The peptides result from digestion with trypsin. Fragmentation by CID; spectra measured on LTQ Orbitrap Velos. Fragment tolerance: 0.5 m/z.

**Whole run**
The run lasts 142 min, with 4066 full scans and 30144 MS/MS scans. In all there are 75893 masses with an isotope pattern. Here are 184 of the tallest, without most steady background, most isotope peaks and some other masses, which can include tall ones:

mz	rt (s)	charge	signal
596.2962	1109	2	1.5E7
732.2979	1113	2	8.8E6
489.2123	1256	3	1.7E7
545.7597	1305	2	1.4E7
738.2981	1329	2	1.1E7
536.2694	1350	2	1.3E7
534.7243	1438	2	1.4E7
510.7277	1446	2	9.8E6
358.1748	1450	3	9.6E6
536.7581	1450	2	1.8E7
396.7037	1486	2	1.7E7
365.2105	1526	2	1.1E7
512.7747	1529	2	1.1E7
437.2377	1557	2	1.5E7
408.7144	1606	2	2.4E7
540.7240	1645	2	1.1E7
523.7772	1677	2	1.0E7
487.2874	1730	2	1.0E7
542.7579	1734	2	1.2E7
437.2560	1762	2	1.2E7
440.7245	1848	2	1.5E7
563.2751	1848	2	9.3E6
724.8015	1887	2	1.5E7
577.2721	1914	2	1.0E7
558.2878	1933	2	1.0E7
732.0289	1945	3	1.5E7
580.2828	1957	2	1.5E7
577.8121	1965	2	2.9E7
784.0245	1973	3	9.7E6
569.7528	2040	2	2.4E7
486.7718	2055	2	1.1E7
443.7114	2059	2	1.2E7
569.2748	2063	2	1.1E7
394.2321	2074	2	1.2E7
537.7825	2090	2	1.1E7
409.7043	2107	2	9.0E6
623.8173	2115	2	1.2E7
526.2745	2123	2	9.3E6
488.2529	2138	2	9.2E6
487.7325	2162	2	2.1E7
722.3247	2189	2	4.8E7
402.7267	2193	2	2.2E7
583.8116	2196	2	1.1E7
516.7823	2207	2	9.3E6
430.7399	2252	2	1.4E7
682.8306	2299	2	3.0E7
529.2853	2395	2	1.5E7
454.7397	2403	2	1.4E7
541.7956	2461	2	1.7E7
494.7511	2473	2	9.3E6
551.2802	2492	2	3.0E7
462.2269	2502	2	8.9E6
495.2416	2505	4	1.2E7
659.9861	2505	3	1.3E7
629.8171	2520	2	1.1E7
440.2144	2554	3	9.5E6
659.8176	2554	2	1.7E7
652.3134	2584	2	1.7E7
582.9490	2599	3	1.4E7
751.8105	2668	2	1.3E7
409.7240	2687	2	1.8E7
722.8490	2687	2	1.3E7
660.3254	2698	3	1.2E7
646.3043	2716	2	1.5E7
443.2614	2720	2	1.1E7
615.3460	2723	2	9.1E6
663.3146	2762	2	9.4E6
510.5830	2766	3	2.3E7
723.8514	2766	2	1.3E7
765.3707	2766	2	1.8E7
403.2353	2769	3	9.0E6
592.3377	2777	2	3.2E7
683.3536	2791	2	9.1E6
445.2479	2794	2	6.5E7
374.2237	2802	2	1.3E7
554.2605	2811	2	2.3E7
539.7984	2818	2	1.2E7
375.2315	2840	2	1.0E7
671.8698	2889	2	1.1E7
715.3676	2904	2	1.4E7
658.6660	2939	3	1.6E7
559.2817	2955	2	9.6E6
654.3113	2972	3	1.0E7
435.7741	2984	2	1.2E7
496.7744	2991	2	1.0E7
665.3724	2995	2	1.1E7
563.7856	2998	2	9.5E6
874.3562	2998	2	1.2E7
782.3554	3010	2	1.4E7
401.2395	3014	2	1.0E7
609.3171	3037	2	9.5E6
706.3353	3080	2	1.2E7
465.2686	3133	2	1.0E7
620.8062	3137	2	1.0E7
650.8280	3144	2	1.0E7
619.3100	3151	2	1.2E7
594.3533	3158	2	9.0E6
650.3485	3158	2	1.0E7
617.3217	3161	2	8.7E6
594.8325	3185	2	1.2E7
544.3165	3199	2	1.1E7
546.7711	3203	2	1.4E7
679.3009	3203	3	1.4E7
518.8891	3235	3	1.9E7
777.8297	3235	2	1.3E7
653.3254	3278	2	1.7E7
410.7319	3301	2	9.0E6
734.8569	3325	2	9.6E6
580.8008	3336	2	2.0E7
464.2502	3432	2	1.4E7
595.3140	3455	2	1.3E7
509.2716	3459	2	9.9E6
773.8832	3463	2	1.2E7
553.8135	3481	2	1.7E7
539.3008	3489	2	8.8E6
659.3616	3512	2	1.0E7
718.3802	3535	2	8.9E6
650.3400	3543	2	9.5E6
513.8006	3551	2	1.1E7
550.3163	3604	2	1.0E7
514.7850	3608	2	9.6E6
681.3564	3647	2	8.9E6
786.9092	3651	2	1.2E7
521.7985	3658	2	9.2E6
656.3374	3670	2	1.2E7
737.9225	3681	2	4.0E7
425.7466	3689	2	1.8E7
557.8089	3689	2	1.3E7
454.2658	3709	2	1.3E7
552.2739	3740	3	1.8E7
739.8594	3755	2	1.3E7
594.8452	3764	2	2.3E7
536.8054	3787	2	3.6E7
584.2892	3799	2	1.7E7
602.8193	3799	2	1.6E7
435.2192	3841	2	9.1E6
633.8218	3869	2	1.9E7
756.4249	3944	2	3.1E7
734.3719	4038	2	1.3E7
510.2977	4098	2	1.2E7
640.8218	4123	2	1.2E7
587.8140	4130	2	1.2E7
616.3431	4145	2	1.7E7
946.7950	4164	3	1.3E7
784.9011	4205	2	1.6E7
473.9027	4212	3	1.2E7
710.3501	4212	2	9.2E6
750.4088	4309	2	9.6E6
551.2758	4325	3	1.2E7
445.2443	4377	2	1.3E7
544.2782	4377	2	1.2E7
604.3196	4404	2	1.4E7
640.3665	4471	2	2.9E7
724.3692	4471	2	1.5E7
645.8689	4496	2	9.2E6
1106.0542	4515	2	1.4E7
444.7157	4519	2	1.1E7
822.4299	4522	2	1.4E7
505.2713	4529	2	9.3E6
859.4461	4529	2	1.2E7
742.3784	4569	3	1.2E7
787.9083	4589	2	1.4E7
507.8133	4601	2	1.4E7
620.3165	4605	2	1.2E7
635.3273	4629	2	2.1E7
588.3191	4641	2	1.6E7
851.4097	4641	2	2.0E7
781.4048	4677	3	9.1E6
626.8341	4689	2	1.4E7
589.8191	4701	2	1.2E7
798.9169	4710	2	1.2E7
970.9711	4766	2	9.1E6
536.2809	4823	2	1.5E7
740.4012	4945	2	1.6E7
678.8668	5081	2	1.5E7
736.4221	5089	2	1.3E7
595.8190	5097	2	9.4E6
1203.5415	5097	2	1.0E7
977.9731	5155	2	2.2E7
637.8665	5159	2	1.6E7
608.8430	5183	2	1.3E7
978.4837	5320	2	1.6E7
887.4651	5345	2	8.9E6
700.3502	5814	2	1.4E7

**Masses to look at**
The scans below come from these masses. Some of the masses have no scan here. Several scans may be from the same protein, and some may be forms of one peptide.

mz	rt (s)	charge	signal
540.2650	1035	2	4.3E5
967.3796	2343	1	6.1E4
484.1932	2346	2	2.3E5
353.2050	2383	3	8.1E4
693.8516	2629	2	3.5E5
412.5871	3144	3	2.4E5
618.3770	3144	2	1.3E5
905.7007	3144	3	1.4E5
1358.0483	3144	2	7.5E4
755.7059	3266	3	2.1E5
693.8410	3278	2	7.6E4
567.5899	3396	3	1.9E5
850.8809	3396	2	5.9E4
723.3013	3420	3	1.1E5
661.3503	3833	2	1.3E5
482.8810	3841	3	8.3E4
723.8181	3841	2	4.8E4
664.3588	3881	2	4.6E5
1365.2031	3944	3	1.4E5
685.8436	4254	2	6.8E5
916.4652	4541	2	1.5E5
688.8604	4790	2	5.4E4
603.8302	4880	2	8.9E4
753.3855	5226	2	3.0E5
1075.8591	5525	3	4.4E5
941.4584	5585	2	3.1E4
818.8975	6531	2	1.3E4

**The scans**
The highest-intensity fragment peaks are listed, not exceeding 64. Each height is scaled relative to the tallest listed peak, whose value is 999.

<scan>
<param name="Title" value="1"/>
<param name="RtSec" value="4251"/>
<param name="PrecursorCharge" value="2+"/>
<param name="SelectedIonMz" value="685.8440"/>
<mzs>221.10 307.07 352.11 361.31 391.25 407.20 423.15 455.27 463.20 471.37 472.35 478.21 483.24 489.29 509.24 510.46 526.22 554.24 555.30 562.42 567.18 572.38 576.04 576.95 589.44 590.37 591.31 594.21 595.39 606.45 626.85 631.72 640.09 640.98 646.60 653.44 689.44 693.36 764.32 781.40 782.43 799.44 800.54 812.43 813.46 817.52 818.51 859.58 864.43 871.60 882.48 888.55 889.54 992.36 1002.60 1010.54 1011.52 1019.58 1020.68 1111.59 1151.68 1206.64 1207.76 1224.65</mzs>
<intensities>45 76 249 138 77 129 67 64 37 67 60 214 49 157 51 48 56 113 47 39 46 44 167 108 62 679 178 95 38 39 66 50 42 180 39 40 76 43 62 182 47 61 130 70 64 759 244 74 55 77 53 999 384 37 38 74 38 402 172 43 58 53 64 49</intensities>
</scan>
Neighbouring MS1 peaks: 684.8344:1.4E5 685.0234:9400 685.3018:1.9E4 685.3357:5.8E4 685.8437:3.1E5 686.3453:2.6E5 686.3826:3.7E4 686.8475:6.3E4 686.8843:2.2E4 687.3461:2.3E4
ID: YGMMAQVTQTLK
Match probability: 99%
Fragment ions: 361.31 = y3 | 489.29 = y4 | 590.37 = y5 | 689.44 = y6 | 817.52 = y7 | 888.55 = y8 | 1019.58 = y9 | 576.04 = y10++ | 221.10 = b2 | 352.11 = b3 | 483.24 = b4 | 554.24 = b5 | 781.40 = b7 | 882.48 = b8 | 1010.54 = b9 | 1111.59 = b10 | 1224.65 = b11 | 471.37 = y4-H2O | 572.38 = y5-H2O | 799.44 = y7-H2O | 800.54 = y7-NH3 | 871.60 = y8-NH3 | 1002.60 = y9-NH3 | 764.32 = b7-NH3 | 864.43 = b8-H2O | 992.36 = b9-H2O | 1206.64 = b11-H2O | 455.27 = a4 | 526.22 = a5 | 555.30 = b5 13C | 591.31 = y5 13C | 782.43 = b7 13C | 818.51 = y7 13C | 889.54 = y8 13C | 1011.52 = b9 13C | 1020.68 = y9 13C

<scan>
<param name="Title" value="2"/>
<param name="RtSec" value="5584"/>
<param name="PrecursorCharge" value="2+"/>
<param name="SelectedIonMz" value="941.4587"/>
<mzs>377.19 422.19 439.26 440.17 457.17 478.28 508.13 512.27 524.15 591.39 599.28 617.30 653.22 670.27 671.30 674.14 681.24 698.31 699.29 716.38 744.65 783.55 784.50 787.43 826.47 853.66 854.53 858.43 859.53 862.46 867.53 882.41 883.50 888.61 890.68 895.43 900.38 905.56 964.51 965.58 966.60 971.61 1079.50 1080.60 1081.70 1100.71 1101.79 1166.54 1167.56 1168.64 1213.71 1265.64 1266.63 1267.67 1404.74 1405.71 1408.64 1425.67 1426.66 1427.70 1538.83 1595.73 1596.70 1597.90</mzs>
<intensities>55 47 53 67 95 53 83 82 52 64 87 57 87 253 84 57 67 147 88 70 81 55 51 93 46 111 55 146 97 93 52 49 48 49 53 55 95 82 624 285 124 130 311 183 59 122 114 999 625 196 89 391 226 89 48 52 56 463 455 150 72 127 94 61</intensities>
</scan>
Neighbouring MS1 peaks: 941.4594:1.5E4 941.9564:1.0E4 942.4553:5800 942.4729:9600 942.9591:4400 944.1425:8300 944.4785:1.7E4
ID: TGQGLC(+57.02)VSDPFELTVMK
Match probability: 99%
Fragment ions: 377.19 = y3 | 478.28 = y4 | 591.39 = y5 | 867.53 = y7 | 964.51 = y8 | 1079.50 = y9 | 1166.54 = y10 | 1265.64 = y11 | 1425.67 = y12 | 1538.83 = y13 | 1595.73 = y14 | 862.46 = y15++ | 457.17 = b5 | 617.30 = b6 | 716.38 = b7 | 1404.74 = b13 | 1408.64 = y12-NH3 | 439.26 = b5-H2O | 440.17 = b5-NH3 | 599.28 = b6-H2O | 698.31 = b7-H2O | 900.38 = b9-H2O | 965.58 = y8 13C | 1080.60 = y9 13C | 1167.56 = y10 13C | 1266.63 = y11 13C | 1405.71 = b13 13C | 1426.66 = y12 13C | 1596.70 = y14 13C

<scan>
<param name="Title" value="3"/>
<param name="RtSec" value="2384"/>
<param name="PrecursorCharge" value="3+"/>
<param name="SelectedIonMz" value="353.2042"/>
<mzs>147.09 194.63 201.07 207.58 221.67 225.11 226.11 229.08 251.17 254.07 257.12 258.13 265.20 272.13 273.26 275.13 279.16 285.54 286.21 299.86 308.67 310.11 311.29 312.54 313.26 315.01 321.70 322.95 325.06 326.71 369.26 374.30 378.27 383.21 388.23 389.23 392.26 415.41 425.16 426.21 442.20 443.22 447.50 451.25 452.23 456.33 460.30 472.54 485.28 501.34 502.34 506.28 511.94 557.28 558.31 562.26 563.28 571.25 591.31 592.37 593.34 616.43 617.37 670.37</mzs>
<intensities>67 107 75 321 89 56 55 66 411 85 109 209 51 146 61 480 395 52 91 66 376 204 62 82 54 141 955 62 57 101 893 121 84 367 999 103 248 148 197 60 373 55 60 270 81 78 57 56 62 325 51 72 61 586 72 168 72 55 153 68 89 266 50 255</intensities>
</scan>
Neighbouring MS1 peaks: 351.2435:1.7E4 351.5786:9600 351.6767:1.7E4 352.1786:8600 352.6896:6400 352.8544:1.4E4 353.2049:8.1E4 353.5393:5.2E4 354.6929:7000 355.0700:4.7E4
ID: DRAVDLIQK
Match probability: 99%
Fragment ions: 147.09 = y1 | 275.13 = y2 | 388.23 = y3 | 194.63 = y3++ | 501.34 = y4 | 251.17 = y4++ | 616.43 = y5 | 308.67 = y5++ | 272.13 = b2 | 442.20 = b4 | 221.67 = b4++ | 557.28 = b5 | 279.16 = b5++ | 670.37 = b6 | 392.26 = b7++ | 456.33 = b8++ | 257.12 = y2-H2O | 258.13 = y2-NH3 | 254.07 = b2-H2O | 326.71 = b6-H2O++ | 383.21 = b7-H2O++ | 389.23 = y3 13C | 443.22 = b4 13C | 502.34 = y4 13C | 558.31 = b5 13C | 617.37 = y5 13C

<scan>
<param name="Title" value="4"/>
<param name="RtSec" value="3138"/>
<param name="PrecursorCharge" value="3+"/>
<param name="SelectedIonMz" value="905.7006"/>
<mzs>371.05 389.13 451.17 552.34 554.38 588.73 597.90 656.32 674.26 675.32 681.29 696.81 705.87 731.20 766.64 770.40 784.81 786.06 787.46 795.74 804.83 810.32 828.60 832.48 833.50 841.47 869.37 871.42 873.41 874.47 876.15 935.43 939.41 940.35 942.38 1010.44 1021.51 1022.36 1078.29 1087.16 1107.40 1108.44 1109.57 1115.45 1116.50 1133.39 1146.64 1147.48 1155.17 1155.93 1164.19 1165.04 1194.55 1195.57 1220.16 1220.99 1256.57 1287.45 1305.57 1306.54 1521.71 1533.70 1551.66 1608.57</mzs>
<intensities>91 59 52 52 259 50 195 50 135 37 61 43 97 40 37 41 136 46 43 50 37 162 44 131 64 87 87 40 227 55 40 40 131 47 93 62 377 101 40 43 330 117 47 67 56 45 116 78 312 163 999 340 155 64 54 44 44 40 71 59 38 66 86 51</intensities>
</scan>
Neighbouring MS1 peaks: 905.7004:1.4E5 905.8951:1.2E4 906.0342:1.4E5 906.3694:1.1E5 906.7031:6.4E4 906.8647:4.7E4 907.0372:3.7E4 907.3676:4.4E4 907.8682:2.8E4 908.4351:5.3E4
ID: GDSEPGMGTSDLGTSESPAEEETC(+57.02)SGK
Match probability: 99%
Fragment ions: 451.17 = y4 | 552.34 = y5 | 681.29 = y6 | 810.32 = y7 | 939.41 = y8 | 1010.44 = y9 | 1107.40 = y10 | 554.38 = y10++ | 1194.55 = y11 | 597.90 = y11++ | 705.87 = y13++ | 784.81 = y15++ | 841.47 = y16++ | 942.38 = y18++ | 1021.51 = y20++ | 1087.16 = y21++ | 1115.45 = y22++ | 1164.19 = y23++ | 389.13 = b4 | 674.26 = b7 | 731.20 = b8 | 1147.48 = b12 | 1521.71 = b16 | 1608.57 = b17 | 804.83 = b17++ | 1256.57 = b25++ | 1551.66 = y15-NH3 | 1155.17 = y23-H2O++ | 371.05 = b4-H2O | 656.32 = b7-H2O | 832.48 = b9 or y16-H2O++ | 675.32 = b7 13C | 940.35 = y8 13C | 1108.44 = y10 13C | 1195.57 = y11 13C

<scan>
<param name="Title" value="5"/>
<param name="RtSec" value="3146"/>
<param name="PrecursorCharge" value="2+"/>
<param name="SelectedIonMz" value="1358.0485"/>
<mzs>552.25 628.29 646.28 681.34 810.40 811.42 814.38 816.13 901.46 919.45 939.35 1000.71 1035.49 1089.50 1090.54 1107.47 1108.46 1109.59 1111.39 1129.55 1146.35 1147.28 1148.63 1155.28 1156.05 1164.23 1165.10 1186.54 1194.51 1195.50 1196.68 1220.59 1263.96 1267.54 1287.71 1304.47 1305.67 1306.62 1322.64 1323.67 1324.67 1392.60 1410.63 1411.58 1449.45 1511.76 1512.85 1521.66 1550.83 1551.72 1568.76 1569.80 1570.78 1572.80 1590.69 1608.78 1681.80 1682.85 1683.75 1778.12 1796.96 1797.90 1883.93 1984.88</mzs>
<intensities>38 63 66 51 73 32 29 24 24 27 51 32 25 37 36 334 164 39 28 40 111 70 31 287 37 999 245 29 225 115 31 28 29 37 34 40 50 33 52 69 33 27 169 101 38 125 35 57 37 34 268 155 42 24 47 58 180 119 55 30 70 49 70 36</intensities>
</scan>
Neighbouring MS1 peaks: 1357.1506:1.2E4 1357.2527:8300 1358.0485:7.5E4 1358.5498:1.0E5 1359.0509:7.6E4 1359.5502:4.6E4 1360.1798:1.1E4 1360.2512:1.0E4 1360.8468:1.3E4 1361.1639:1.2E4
Same neutral mass as scan 4, in a different charge state and at about the same time. Shared peaks include that scan's b17, y5, y6, y7, y8, y10, y11 and y23++.
ID: GDSEPGMGTSDLGTSESPAEEETC(+57.02)SGK
Match probability: 99%
Fragment ions: 552.25 = y5 | 681.34 = y6 | 810.40 = y7 | 939.35 = y8 | 1107.47 = y10 | 1194.51 = y11 | 1323.67 = y12 | 1410.63 = y13 | 1511.76 = y14 | 1568.76 = y15 | 1681.80 = y16 | 1796.96 = y17 | 1883.93 = y18 | 1984.88 = y19 | 1164.23 = y23++ | 919.45 = b10 | 1521.66 = b16 | 1608.78 = b17 | 1089.50 = y10-H2O | 1550.83 = y15-H2O | 1155.28 = y23-H2O++ | 814.38 = b9-H2O | 901.46 = b10-H2O | 1129.55 = b12-H2O | 1186.54 = b13-H2O | 1287.71 = b14-H2O | 1590.69 = b17-H2O | 646.28 = a7 | 811.42 = y7 13C | 1108.46 = y10 13C | 1195.50 = y11 13C | 1324.67 = y12 13C | 1411.58 = y13 13C | 1512.85 = y14 13C | 1569.80 = y15 13C | 1682.85 = y16 13C | 1797.90 = y17 13C

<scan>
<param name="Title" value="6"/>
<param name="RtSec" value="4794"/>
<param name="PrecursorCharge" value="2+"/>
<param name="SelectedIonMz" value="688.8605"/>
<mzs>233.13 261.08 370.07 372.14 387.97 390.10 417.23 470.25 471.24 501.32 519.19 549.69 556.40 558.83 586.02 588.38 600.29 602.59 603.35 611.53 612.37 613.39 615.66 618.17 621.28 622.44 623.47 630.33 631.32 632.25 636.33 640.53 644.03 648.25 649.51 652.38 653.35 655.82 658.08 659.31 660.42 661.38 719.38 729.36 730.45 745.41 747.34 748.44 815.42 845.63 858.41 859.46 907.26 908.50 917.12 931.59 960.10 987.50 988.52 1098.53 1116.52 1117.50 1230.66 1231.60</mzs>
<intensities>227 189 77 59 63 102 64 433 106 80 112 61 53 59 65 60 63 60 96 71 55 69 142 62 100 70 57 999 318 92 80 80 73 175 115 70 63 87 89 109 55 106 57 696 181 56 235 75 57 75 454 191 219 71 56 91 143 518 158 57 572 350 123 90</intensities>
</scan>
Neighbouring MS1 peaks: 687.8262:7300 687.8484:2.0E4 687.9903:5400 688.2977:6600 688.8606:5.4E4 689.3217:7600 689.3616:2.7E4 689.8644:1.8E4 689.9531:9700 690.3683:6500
ID: FLEEEVC(+57.02)PLLK
Match probability: 99%
Fragment ions: 470.25 = y4 | 630.33 = y5 | 729.36 = y6 | 858.41 = y7 | 987.50 = y8 | 1116.52 = y9 | 558.83 = y9++ | 261.08 = b2 | 390.10 = b3 | 519.19 = b4 | 648.25 = b5 | 747.34 = b6 | 907.26 = b7 | 1230.66 = b10 | 1098.53 = y9-H2O | 549.69 = y9-H2O++ | 372.14 = b3-H2O | 501.32 = b4-H2O | 233.13 = a2 | 719.38 = a6 | 471.24 = y4 13C | 631.32 = y5 13C | 730.45 = y6 13C | 748.44 = b6 13C | 859.46 = y7 13C | 988.52 = y8 13C | 1231.60 = b10 13C

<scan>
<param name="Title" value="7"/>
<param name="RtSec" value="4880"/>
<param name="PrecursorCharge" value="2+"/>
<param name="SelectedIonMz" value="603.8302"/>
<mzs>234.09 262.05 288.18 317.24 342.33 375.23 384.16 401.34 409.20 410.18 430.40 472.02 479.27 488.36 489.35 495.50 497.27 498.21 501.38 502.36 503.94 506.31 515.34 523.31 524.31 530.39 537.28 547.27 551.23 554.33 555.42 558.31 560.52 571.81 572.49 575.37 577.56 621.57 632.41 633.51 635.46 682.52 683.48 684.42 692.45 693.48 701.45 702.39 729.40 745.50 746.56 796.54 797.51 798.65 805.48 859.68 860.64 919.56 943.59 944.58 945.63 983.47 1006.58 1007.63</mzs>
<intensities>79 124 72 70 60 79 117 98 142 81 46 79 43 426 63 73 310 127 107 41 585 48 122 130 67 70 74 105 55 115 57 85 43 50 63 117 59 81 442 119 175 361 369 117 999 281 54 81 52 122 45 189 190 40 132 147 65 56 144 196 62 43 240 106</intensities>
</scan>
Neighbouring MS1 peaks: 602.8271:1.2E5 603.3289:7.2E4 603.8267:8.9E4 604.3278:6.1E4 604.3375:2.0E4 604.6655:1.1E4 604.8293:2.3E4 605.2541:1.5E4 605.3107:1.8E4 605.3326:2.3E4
ID: EASNLGFSLLR
Match probability: 98%
Fragment ions: 401.34 = y3 | 488.36 = y4 | 635.46 = y5 | 692.45 = y6 | 805.48 = y7 | 1006.58 = y9 | 503.94 = y9++ | 515.34 = b5 | 384.16 = b4-H2O | 497.27 = b5-H2O | 554.33 = b6-H2O | 701.45 = b7-H2O | 702.39 = b7-NH3 | 489.35 = y4 13C | 498.21 = b5-H2O 13C | 693.48 = y6 13C | 1007.63 = y9 13C

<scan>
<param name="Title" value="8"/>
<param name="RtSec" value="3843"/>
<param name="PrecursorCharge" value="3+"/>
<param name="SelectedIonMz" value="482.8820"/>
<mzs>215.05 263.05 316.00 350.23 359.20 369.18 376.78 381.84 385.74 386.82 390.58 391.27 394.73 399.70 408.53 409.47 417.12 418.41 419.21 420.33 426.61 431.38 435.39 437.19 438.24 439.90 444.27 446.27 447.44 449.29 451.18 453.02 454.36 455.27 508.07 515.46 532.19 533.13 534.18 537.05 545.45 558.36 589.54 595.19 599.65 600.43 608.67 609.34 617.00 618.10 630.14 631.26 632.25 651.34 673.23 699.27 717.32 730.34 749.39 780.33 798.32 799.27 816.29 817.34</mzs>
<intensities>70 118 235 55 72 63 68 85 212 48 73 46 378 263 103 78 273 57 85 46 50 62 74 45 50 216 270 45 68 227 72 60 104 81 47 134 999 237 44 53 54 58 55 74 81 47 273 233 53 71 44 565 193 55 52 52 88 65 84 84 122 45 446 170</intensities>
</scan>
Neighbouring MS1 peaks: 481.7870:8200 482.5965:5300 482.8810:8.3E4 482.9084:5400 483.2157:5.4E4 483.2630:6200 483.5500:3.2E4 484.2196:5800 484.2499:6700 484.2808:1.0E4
ID: TEDHFSVVDFNH
Match probability: 99%
Fragment ions: 417.12 = y3 | 532.19 = y4 | 631.26 = y5 | 730.34 = y6 | 608.67 = y10++ | 673.23 = y11++ | 630.14 = b5 | 717.32 = b6 | 359.20 = b6++ | 816.29 = b7 | 699.27 = b6-H2O | 798.32 = b7-H2O | 399.70 = b7-H2O++ | 449.29 = b8-H2O++ or y11+++ | 533.13 = y4 13C | 632.25 = y5 13C | 799.27 = b7-H2O 13C

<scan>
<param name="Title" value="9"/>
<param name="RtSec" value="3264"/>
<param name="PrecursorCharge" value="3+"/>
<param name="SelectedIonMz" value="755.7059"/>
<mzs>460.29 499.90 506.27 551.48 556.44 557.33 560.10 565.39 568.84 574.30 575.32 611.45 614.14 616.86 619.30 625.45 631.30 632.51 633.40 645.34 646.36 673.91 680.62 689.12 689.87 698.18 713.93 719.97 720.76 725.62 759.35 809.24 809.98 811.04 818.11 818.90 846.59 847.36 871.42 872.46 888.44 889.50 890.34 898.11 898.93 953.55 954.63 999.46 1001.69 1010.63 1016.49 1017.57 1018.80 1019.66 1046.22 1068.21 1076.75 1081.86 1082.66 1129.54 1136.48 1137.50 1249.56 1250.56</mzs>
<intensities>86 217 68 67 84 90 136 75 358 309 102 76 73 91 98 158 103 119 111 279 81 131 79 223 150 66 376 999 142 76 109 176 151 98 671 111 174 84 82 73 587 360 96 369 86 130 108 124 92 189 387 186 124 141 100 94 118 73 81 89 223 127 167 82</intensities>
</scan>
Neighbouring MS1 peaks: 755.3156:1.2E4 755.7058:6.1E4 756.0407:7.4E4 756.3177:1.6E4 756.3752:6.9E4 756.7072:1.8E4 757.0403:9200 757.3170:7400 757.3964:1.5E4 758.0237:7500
ID: IDNQC(+57.02)PSHLAIQENANTLAR
Match probability: 99%
Fragment ions: 460.29 = y4 | 574.30 = y5 | 645.34 = y6 | 759.35 = y7 | 888.44 = y8 | 1016.49 = y9 | 1129.54 = y10 | 565.39 = y10++ | 818.11 = y15++ | 898.11 = y16++ | 1076.75 = y19++ | 631.30 = b5 | 1136.48 = b10 | 568.84 = b10++ | 1249.56 = b11 | 625.45 = b11++ | 846.59 = b15++ | 1010.63 = b18++ | 1046.22 = b19++ | 871.42 = y8-NH3 | 999.46 = y9-NH3 | 614.14 = b5-NH3 | 575.32 = y5 13C | 646.36 = y6 13C | 889.50 = y8 13C | 1017.57 = y9 13C | 1137.50 = b10 13C | 1250.56 = b11 13C

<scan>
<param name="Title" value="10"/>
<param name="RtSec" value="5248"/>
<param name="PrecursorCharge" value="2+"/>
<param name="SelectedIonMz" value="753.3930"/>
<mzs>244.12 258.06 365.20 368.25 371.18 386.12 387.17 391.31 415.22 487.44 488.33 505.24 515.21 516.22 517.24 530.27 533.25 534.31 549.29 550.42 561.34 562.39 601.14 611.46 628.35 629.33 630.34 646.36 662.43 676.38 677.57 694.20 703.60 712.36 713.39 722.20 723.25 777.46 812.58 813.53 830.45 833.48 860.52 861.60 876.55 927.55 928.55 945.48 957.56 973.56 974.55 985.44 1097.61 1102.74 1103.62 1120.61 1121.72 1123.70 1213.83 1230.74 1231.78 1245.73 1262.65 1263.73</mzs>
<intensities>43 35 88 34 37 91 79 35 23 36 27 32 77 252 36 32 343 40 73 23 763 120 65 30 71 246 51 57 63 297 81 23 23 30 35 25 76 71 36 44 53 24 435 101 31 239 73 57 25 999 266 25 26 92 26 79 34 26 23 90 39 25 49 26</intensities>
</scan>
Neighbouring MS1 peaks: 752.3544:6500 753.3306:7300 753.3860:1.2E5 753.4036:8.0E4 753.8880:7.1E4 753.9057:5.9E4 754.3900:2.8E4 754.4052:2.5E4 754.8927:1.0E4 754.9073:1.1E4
ID: ETTTKNNALEKEK
Match probability: 35%
Lower-ranked matches: something else (prob. 65%)
Fragment ions: 533.25 = y4 | 646.36 = y5 | 561.34 = b5 | 860.52 = b8 | 973.56 = b9 | 1102.74 = b10 | 1230.74 = b11 | 628.35 = y5-H2O | 813.53 = y7-H2O | 927.55 = y8-H2O | 415.22 = b4-H2O | 629.33 = y11-H2O++ or y5-NH3 | 534.31 = y4 13C | 562.39 = b5 13C | 861.60 = b8 13C | 974.55 = b9 13C | 1103.62 = b10 13C | 1231.78 = b11 13C

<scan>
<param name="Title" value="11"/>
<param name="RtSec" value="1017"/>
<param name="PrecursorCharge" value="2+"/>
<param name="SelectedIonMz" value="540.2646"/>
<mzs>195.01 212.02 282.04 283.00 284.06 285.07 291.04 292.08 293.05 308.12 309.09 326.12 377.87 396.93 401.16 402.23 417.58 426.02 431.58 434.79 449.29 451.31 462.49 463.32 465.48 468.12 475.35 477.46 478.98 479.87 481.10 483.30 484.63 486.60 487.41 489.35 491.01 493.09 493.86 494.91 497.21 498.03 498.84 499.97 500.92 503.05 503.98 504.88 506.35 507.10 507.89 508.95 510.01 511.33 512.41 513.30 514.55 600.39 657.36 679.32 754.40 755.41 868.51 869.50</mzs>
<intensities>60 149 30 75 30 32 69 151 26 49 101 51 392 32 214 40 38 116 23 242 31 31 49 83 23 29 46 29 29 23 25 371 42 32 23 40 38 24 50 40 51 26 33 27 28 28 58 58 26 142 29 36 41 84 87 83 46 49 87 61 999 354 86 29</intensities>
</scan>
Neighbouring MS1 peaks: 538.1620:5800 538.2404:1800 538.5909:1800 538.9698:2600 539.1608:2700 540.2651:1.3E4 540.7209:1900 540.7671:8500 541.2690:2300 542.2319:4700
ID: NPNPGAQPER
Match probability: 90%
Fragment ions: 401.16 = y3 | 600.39 = y5 | 657.36 = y6 | 754.40 = y7 | 377.87 = y7++ | 868.51 = y8 | 434.79 = y8++ | 483.30 = y9++ | 212.02 = b2 | 326.12 = b3 | 679.32 = b7 | 511.33 = y4-H2O | 195.01 = b2-NH3 | 308.12 = b3-H2O | 309.09 = b3-NH3 | 402.23 = y3 13C | 755.41 = y7 13C | 869.50 = y8 13C

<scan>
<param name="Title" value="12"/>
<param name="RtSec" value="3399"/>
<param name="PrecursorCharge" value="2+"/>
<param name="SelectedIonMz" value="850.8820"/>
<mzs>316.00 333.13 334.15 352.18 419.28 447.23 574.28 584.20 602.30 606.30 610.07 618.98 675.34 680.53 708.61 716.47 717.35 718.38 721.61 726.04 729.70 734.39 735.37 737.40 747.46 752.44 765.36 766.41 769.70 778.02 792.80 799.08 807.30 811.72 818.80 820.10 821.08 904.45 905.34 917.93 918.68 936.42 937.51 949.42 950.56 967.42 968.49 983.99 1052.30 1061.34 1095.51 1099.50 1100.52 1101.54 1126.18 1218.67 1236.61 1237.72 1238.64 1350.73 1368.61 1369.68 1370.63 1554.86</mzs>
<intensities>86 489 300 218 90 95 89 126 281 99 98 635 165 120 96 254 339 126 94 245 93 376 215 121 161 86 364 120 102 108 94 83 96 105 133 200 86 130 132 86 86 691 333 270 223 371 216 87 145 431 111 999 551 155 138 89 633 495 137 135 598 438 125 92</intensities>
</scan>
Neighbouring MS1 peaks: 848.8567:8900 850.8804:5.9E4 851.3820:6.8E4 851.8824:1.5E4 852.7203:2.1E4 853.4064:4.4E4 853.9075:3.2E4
ID: SYTIHYSDQGTDWK
Match probability: 99%
Fragment ions: 333.13 = y2 | 606.30 = y5 | 734.39 = y6 | 936.42 = y8 | 1099.50 = y9 | 1236.61 = y10 | 618.98 = y10++ | 675.34 = y11++ | 726.04 = y12++ | 807.30 = y13++ | 352.18 = b3 | 602.30 = b5 | 765.36 = b6 | 967.42 = b8 | 1095.51 = b9 | 1368.61 = b12 | 778.02 = b13++ | 447.23 = b4-H2O | 747.46 = b6-H2O | 949.42 = b8-H2O | 574.28 = a5 | 737.40 = a6 | 735.37 = y6 13C | 766.41 = b6 13C | 937.51 = y8 13C | 968.49 = b8 13C | 1100.52 = y9 13C | 1237.72 = y10 13C | 1369.68 = b12 13C

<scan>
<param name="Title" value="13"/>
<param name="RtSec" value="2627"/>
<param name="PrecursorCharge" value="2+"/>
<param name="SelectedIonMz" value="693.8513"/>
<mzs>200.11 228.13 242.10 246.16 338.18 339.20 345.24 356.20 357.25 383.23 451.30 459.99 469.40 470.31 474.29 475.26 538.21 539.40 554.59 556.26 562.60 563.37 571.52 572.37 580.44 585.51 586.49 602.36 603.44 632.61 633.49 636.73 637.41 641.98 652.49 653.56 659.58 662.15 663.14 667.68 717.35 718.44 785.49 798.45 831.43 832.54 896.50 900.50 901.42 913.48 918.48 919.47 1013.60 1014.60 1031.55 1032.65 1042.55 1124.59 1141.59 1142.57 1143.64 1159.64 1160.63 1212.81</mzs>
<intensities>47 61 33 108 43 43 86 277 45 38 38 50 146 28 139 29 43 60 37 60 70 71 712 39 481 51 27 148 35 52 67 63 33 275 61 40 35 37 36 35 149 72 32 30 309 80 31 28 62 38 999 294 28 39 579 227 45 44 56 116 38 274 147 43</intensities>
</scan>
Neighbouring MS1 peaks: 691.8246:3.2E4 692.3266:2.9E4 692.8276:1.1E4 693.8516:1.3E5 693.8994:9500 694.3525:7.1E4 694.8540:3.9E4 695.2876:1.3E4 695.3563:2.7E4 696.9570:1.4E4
ID: NIQLSNDQEVAR
Match probability: 99%
Fragment ions: 246.16 = y2 | 345.24 = y3 | 474.29 = y4 | 602.36 = y5 | 717.35 = y6 | 831.43 = y7 | 918.48 = y8 | 1031.55 = y9 | 1159.64 = y10 | 580.44 = y10++ | 228.13 = b2 | 356.20 = b3 | 469.40 = b4 | 556.26 = b5 | 785.49 = b7 | 913.48 = b8 | 1042.55 = b9 | 900.50 = y8-H2O | 901.42 = y8-NH3 | 1013.60 = y9-H2O | 1142.57 = y10-NH3 | 571.52 = y10-H2O++ | 338.18 = b3-H2O | 451.30 = b4-H2O | 539.40 = b5-NH3 | 652.49 = b6-H2O | 896.50 = b8-NH3 | 1124.59 = b10-NH3 | 200.11 = a2 | 357.25 = b3 13C | 470.31 = b4 13C | 475.26 = y4 13C | 603.44 = y5 13C | 718.44 = y6 13C | 832.54 = y7 13C | 919.47 = y8 13C | 1032.65 = y9 13C | 1143.64 = y10-NH3 13C | 1160.63 = y10 13C

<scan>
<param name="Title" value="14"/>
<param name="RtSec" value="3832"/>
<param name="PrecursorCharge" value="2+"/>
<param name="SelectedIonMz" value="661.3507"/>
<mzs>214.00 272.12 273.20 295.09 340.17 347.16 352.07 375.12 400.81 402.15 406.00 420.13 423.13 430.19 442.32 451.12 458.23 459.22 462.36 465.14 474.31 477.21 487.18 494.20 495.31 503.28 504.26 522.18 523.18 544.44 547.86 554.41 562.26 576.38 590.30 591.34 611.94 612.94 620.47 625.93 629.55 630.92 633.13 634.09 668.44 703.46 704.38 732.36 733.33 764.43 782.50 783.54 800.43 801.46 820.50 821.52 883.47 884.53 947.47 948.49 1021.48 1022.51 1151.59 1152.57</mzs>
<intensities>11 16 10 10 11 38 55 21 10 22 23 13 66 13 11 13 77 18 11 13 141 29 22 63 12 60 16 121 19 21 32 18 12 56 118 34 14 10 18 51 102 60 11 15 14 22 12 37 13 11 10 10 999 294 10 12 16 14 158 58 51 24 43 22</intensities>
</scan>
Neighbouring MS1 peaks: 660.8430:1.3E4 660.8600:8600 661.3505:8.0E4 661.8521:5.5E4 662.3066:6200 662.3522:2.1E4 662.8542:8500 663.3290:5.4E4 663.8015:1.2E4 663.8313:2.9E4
ID: AVGFM(+15.99)PLSTQVR
Match probability: 99%
Fragment ions: 402.15 = y3 | 503.28 = y4 | 590.30 = y5 | 703.46 = y6 | 800.43 = y7 | 947.47 = y8 | 474.31 = y8++ | 547.86 = y9++ | 1151.59 = y10 | 576.38 = y10++ | 625.93 = y11++ | 375.12 = b4 | 522.18 = b5 | 732.36 = b7 | 347.16 = a4 | 494.20 = a5 | 523.18 = b5 13C | 733.33 = b7 13C | 801.46 = y7 13C | 948.49 = y8 13C | 1152.57 = y10 13C

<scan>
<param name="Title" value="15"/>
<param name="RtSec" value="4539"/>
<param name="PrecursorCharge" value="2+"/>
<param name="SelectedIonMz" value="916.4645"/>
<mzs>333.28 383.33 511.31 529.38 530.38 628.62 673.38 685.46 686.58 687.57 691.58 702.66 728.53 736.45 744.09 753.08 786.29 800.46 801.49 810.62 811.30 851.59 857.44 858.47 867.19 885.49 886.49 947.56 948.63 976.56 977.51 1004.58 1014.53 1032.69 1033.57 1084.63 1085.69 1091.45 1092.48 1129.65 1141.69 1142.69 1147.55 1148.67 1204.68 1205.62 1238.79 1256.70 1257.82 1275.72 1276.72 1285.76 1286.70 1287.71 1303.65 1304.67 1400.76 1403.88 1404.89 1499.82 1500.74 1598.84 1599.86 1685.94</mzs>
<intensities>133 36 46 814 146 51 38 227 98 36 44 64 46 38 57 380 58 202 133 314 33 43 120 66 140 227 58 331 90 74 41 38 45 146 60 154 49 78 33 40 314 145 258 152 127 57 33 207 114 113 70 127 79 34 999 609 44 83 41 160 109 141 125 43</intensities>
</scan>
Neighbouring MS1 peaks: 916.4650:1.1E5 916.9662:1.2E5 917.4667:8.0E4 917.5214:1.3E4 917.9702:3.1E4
ID: VLDTFDGHFDGVPVVSK
Match probability: 99%
Fragment ions: 333.28 = y3 | 529.38 = y5 | 685.46 = y7 | 800.46 = y8 | 947.56 = y9 | 1084.63 = y10 | 1141.69 = y11 | 1256.70 = y12 | 1403.88 = y13 | 753.08 = y14++ | 810.62 = y15++ | 867.19 = y16++ | 691.58 = b6 | 885.49 = b8 | 1032.69 = b9 | 1147.55 = b10 | 1204.68 = b11 | 1303.65 = b12 | 1400.76 = b13 | 1499.82 = b14 | 1598.84 = b15 | 1685.94 = b16 | 511.31 = y5-H2O | 1238.79 = y12-H2O | 744.09 = y14-H2O++ | 673.38 = b6-H2O | 1014.53 = b9-H2O | 1129.65 = b10-H2O | 1285.76 = b12-H2O | 857.44 = a8 | 1004.58 = a9 | 1275.72 = a12 | 530.38 = y5 13C | 686.58 = y7 13C | 801.49 = y8 13C | 886.49 = b8 13C | 948.63 = y9 13C | 1033.57 = b9 13C | 1085.69 = y10 13C | 1142.69 = y11 13C | 1148.67 = b10 13C | 1205.62 = b11 13C | 1257.82 = y12 13C | 1286.70 = b12-H2O 13C | 1304.67 = b12 13C | 1404.89 = y13 13C | 1500.74 = b14 13C | 1599.86 = b15 13C

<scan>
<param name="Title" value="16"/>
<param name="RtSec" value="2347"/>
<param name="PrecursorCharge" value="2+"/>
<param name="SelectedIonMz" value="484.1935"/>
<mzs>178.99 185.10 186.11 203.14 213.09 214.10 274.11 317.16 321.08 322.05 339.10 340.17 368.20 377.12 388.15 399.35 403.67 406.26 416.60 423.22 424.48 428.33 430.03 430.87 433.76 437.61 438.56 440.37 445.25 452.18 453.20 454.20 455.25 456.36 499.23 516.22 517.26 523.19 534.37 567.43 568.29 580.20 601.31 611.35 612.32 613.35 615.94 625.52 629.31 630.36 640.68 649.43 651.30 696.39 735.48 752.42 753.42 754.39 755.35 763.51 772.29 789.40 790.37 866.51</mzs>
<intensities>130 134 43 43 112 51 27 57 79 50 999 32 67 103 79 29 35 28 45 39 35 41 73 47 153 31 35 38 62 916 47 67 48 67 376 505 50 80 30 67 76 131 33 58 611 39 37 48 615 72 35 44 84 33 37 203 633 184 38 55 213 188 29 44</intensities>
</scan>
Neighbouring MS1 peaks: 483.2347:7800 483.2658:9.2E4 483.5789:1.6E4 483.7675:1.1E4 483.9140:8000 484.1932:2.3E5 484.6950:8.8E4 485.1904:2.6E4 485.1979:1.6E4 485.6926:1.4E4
ID: MANAGAIC(+57.02)C(+57.02)
Match probability: 99%
Fragment ions: 178.99 = y1 | 339.10 = y2 | 452.18 = y3 | 523.19 = y4 | 580.20 = y5 | 651.30 = y6 | 203.14 = b2 | 317.16 = b3 | 388.15 = b4 | 445.25 = b5 | 516.22 = b6 | 629.31 = b7 | 789.40 = b8 | 321.08 = y2-H2O | 185.10 = b2-H2O | 499.23 = b6-NH3 | 611.35 = b7-H2O | 612.32 = b7-NH3 | 772.29 = b8-NH3 | 601.31 = a7 | 453.20 = y3 13C | 517.26 = b6 13C | 613.35 = b7-NH3 13C | 630.36 = b7 13C | 790.37 = b8 13C

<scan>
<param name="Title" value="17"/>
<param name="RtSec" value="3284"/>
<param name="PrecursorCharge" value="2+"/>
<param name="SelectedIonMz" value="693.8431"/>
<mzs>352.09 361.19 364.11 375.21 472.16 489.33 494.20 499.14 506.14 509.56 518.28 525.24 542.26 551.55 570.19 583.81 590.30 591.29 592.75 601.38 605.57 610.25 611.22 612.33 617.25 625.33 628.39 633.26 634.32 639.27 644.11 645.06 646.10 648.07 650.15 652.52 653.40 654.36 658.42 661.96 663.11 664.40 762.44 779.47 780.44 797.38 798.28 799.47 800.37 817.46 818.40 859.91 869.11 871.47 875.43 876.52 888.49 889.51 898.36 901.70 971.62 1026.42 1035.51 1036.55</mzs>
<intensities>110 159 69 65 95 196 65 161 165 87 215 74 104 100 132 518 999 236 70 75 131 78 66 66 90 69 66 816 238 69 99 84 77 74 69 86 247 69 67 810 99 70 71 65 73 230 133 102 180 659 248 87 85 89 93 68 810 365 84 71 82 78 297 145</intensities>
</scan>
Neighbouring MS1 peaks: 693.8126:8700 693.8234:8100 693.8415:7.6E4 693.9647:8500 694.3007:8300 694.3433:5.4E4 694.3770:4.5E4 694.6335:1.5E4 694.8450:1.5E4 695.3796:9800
Against scan 1, this peptide measures about 16.00 Da heavier. The peaks in common include scan 1's b3, y3, y4, y5, y7 and y8. Shifted by that mass: scan 1's b4 to 499.14, b5 to 570.19, b7 to 797.38, b8 to 898.36, b9 to 1026.42.
ID: YGMM(+15.99)AQVTQTLK
Match probability: 99%
Fragment ions: 361.19 = y3 | 489.33 = y4 | 590.30 = y5 | 817.46 = y7 | 888.49 = y8 | 1035.51 = y9 | 518.28 = y9++ | 583.81 = y10++ | 352.09 = b3 | 499.14 = b4 | 570.19 = b5 | 797.38 = b7 | 898.36 = b8 | 1026.42 = b9 | 871.47 = y8-NH3 | 542.26 = a5 | 591.29 = y5 13C | 798.28 = b7 13C | 818.40 = y7 13C | 889.51 = y8 13C | 1036.55 = y9 13C

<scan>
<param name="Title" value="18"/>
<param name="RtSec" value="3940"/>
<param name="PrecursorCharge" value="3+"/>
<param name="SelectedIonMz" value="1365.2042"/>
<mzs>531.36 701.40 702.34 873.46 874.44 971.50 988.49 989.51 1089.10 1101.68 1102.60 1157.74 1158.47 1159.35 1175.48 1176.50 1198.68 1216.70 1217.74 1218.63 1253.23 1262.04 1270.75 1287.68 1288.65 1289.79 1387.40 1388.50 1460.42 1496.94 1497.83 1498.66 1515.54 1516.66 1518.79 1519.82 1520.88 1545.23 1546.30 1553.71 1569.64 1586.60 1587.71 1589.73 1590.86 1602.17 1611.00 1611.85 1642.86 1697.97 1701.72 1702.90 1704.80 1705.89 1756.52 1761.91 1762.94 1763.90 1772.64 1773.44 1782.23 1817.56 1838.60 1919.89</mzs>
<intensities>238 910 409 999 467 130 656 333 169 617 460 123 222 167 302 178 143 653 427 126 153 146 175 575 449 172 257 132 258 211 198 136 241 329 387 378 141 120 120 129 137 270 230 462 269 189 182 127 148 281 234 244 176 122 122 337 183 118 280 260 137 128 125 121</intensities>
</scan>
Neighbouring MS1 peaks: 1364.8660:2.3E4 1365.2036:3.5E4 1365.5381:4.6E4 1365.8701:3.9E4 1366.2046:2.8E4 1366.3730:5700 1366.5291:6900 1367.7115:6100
ID: C(+57.02)DNC(+57.02)PYNHNPDQADTDNN(+0.98)GEGDAC(+57.02)AADIDGDGILNER
Match probability: 75%
Lower-ranked matches: C(+57.02)DNC(+57.02)PYNHNPDQADTDN(+0.98)NGEGDAC(+57.02)AADIDGDGILNER (prob. 15%)
Fragment ions (best match): 531.36 = y4 | 701.40 = y6 | 873.46 = y8 | 988.49 = y9 | 1101.68 = y10 | 1216.70 = y11 | 1287.68 = y12 | 1518.79 = y14 | 1589.73 = y15 | 1704.80 = y16 | 1761.91 = y17 | 1089.10 = y21++ | 1460.42 = y28++ | 1642.86 = y31++ | 1772.64 = y33++ | 1175.48 = b9 | 1387.40 = b11 | 1515.54 = b12 | 1586.60 = b13 | 1701.72 = b14 | 1253.23 = b22++ | 1496.94 = b27++ | 1553.71 = b28++ | 1611.00 = b29++ | 1782.23 = b33++ | 1838.60 = b34++ | 971.50 = y9-NH3 | 1198.68 = y11-H2O | 1569.64 = b13-NH3 | 1602.17 = b29-H2O++ | 702.34 = y6 13C | 874.44 = y8 13C | 989.51 = y9 13C | 1176.50 = b9 13C | 1217.74 = y11 13C | 1388.50 = b11 13C | 1519.82 = y14 13C | 1587.71 = b13 13C | 1590.86 = y15 13C | 1702.90 = b14 13C | 1705.89 = y16 13C | 1762.94 = y17 13C

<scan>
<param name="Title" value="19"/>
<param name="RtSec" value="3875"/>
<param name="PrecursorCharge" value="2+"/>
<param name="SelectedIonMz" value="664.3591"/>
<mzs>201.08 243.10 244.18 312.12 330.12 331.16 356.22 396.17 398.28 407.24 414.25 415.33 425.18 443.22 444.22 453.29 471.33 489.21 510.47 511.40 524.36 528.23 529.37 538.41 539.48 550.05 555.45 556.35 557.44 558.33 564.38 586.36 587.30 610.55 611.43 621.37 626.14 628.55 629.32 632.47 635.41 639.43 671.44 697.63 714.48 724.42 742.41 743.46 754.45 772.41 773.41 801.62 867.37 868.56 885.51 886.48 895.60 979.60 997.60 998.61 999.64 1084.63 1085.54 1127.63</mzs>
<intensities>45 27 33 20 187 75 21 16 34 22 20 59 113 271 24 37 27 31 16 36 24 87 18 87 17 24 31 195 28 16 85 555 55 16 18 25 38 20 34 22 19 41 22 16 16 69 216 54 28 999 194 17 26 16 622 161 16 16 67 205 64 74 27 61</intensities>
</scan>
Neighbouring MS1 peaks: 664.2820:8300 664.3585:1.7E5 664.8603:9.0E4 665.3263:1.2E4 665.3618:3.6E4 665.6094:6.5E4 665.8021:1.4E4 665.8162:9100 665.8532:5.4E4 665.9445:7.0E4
ID: LSEILESLGNPR
Match probability: 70%
Lower-ranked matches: something else (prob. 30%)
Fragment ions: 772.41 = y7 | 885.51 = y8 | 998.61 = y9 | 1127.63 = y10 | 564.38 = y10++ | 201.08 = b2 | 330.12 = b3 | 312.12 = b3-H2O | 415.33 = a4 | 528.23 = a5 | 425.18 = b4-H2O or y4-H2O | 443.22 = y4 or b4 | 538.41 = b5-H2O or y5-H2O | 556.35 = y5 or b5 | 773.41 = y7 13C | 886.48 = y8 13C | 999.64 = y9 13C

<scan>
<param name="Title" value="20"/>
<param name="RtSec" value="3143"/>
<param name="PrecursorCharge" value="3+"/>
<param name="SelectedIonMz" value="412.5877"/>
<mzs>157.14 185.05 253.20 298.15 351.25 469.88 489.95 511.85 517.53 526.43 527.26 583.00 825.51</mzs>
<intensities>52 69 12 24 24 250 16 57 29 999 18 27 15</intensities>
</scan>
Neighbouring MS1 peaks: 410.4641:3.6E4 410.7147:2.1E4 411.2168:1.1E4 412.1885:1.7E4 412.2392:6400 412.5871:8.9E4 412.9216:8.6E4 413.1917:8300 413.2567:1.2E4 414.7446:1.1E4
ID: ALLEVIATLHR
Match probability: 90%
Fragment ions: 469.88 = y8++ | 351.25 = y9+++ | 583.00 = y10++ | 185.05 = b2 | 298.15 = b3 | 517.53 = y9-H2O++

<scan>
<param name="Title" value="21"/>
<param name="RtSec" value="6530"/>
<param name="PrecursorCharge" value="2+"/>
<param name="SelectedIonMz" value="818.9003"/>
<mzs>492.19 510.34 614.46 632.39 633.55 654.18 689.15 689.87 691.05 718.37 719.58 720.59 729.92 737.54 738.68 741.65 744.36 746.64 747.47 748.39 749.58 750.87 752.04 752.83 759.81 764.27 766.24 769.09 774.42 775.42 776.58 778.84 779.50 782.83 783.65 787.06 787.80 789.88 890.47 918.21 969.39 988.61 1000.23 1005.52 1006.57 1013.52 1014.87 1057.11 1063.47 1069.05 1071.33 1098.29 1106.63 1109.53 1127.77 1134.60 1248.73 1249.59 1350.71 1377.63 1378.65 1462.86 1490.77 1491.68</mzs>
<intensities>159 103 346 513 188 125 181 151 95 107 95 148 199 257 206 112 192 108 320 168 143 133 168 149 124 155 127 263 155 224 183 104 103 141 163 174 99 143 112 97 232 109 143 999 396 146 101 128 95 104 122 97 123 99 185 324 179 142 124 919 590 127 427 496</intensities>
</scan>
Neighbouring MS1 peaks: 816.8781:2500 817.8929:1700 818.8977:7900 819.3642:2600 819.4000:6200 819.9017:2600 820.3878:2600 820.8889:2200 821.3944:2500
ID: KMEN(+0.98)WLSDWWLK
Match probability: 45%
Lower-ranked matches: something else (prob. 55%)
Fragment ions: 632.39 = y4 | 747.47 = y5 | 1248.73 = y9 | 890.47 = b7 | 1005.52 = b8 | 1490.77 = b11 | 614.46 = y4-H2O | 775.42 = a6 | 1377.63 = y10 or b10 | 633.55 = y4 13C | 748.39 = y5 13C | 1006.57 = b8 13C | 1249.59 = y9 13C

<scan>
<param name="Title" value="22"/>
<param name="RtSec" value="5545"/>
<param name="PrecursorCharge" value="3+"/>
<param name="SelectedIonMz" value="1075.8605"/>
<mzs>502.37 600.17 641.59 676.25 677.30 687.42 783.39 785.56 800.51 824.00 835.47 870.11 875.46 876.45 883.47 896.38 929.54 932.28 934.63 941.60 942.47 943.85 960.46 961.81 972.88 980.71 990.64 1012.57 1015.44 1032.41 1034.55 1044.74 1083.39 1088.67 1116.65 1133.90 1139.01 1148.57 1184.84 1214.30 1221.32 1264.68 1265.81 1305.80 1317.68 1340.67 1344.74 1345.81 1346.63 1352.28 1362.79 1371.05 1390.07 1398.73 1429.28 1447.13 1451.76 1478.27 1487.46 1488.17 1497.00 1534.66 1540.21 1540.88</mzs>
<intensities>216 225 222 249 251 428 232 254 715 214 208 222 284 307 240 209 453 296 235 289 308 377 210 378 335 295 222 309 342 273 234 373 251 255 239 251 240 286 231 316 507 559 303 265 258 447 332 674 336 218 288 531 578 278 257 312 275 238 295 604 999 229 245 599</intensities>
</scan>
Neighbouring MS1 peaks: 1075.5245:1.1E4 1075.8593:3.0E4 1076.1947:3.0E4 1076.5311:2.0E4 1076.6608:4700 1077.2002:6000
ID: GC(+57.02)PAVMPIDHVYGTLGIVGATTTQ(+0.98)SYSDVSK
Match probability: 85%
Lower-ranked matches: something else (prob. 15%)
Fragment ions: 785.56 = y7 | 1015.44 = y9 | 1116.65 = y10 | 1345.81 = y13 | 943.85 = y19++ | 1305.80 = y25++ | 1371.05 = y26++ | 1340.67 = b12 | 1221.32 = b24++ | 1264.68 = b25++ | 1390.07 = b27++ | 1447.13 = b28++ | 1497.00 = b29++ | 1540.21 = b30++ | 896.38 = y8-H2O | 934.63 = y19-H2O++ | 932.28 = b18-H2O++ | 1346.63 = y13 13C

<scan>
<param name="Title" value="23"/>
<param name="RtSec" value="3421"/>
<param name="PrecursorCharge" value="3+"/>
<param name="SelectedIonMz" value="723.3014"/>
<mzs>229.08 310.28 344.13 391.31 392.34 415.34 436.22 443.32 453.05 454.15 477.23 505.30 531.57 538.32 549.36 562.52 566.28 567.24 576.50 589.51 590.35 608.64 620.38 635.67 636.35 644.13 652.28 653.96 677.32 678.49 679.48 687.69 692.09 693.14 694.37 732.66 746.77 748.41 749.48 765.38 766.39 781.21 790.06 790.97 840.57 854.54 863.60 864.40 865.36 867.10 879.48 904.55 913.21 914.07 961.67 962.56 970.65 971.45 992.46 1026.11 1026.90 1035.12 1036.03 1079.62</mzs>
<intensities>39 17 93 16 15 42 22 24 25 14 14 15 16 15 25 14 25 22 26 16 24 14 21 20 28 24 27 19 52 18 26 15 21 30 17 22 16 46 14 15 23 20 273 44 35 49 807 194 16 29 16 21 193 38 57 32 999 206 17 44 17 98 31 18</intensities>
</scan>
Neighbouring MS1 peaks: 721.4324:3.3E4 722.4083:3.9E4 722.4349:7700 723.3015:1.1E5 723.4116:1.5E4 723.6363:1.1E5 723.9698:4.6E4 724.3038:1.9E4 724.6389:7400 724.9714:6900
ID: VEDVFDC(+57.02)SHSEDAGAIC(+57.02)EK
Match probability: 99%
Fragment ions: 436.22 = y3 | 549.36 = y4 | 620.38 = y5 | 677.32 = y6 | 748.41 = y7 | 992.46 = y9 | 652.28 = y12++ | 790.06 = y14++ | 863.60 = y15++ | 913.21 = y16++ | 970.65 = y17++ | 1035.12 = y18++ | 229.08 = b2 | 344.13 = b3 | 443.32 = b4 | 590.35 = b5 | 867.10 = b16++ | 678.49 = y6 13C | 749.48 = y7 13C

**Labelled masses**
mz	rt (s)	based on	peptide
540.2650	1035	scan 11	NPNPGAQPER
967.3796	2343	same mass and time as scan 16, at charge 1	MANAGAIC(+57.02)C(+57.02)
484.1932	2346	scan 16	MANAGAIC(+57.02)C(+57.02)
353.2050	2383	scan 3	DRAVDLIQK
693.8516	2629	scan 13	NIQLSNDQEVAR
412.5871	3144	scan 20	ALLEVIATLHR
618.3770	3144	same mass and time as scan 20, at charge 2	ALLEVIATLHR
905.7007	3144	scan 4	GDSEPGMGTSDLGTSESPAEEETC(+57.02)SGK
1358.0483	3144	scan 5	GDSEPGMGTSDLGTSESPAEEETC(+57.02)SGK
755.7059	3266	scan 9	IDNQC(+57.02)PSHLAIQENANTLAR
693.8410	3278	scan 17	YGMM(+15.99)AQVTQTLK
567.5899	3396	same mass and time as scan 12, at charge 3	SYTIHYSDQGTDWK
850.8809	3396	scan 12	SYTIHYSDQGTDWK
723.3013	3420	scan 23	VEDVFDC(+57.02)SHSEDAGAIC(+57.02)EK
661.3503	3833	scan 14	AVGFM(+15.99)PLSTQVR
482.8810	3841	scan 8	TEDHFSVVDFNH
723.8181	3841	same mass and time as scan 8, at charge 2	TEDHFSVVDFNH
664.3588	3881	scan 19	LSEILESLGNPR (uncertain)
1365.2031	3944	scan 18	C(+57.02)DNC(+57.02)PYNHNPDQADTDNN(+0.98)GEGDAC(+57.02)AADIDGDGILNER (site uncertain)
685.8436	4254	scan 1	YGMMAQVTQTLK
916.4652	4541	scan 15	VLDTFDGHFDGVPVVSK
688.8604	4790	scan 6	FLEEEVC(+57.02)PLLK
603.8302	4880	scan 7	EASNLGFSLLR
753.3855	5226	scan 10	ETTTKNNALEKEK (only a guess)
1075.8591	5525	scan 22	GC(+57.02)PAVMPIDHVYGTLGIVGATTTQ(+0.98)SYSDVSK
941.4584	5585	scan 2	TGQGLC(+57.02)VSDPFELTVMK
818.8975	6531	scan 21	KMEN(+0.98)WLSDWWLK (only a guess)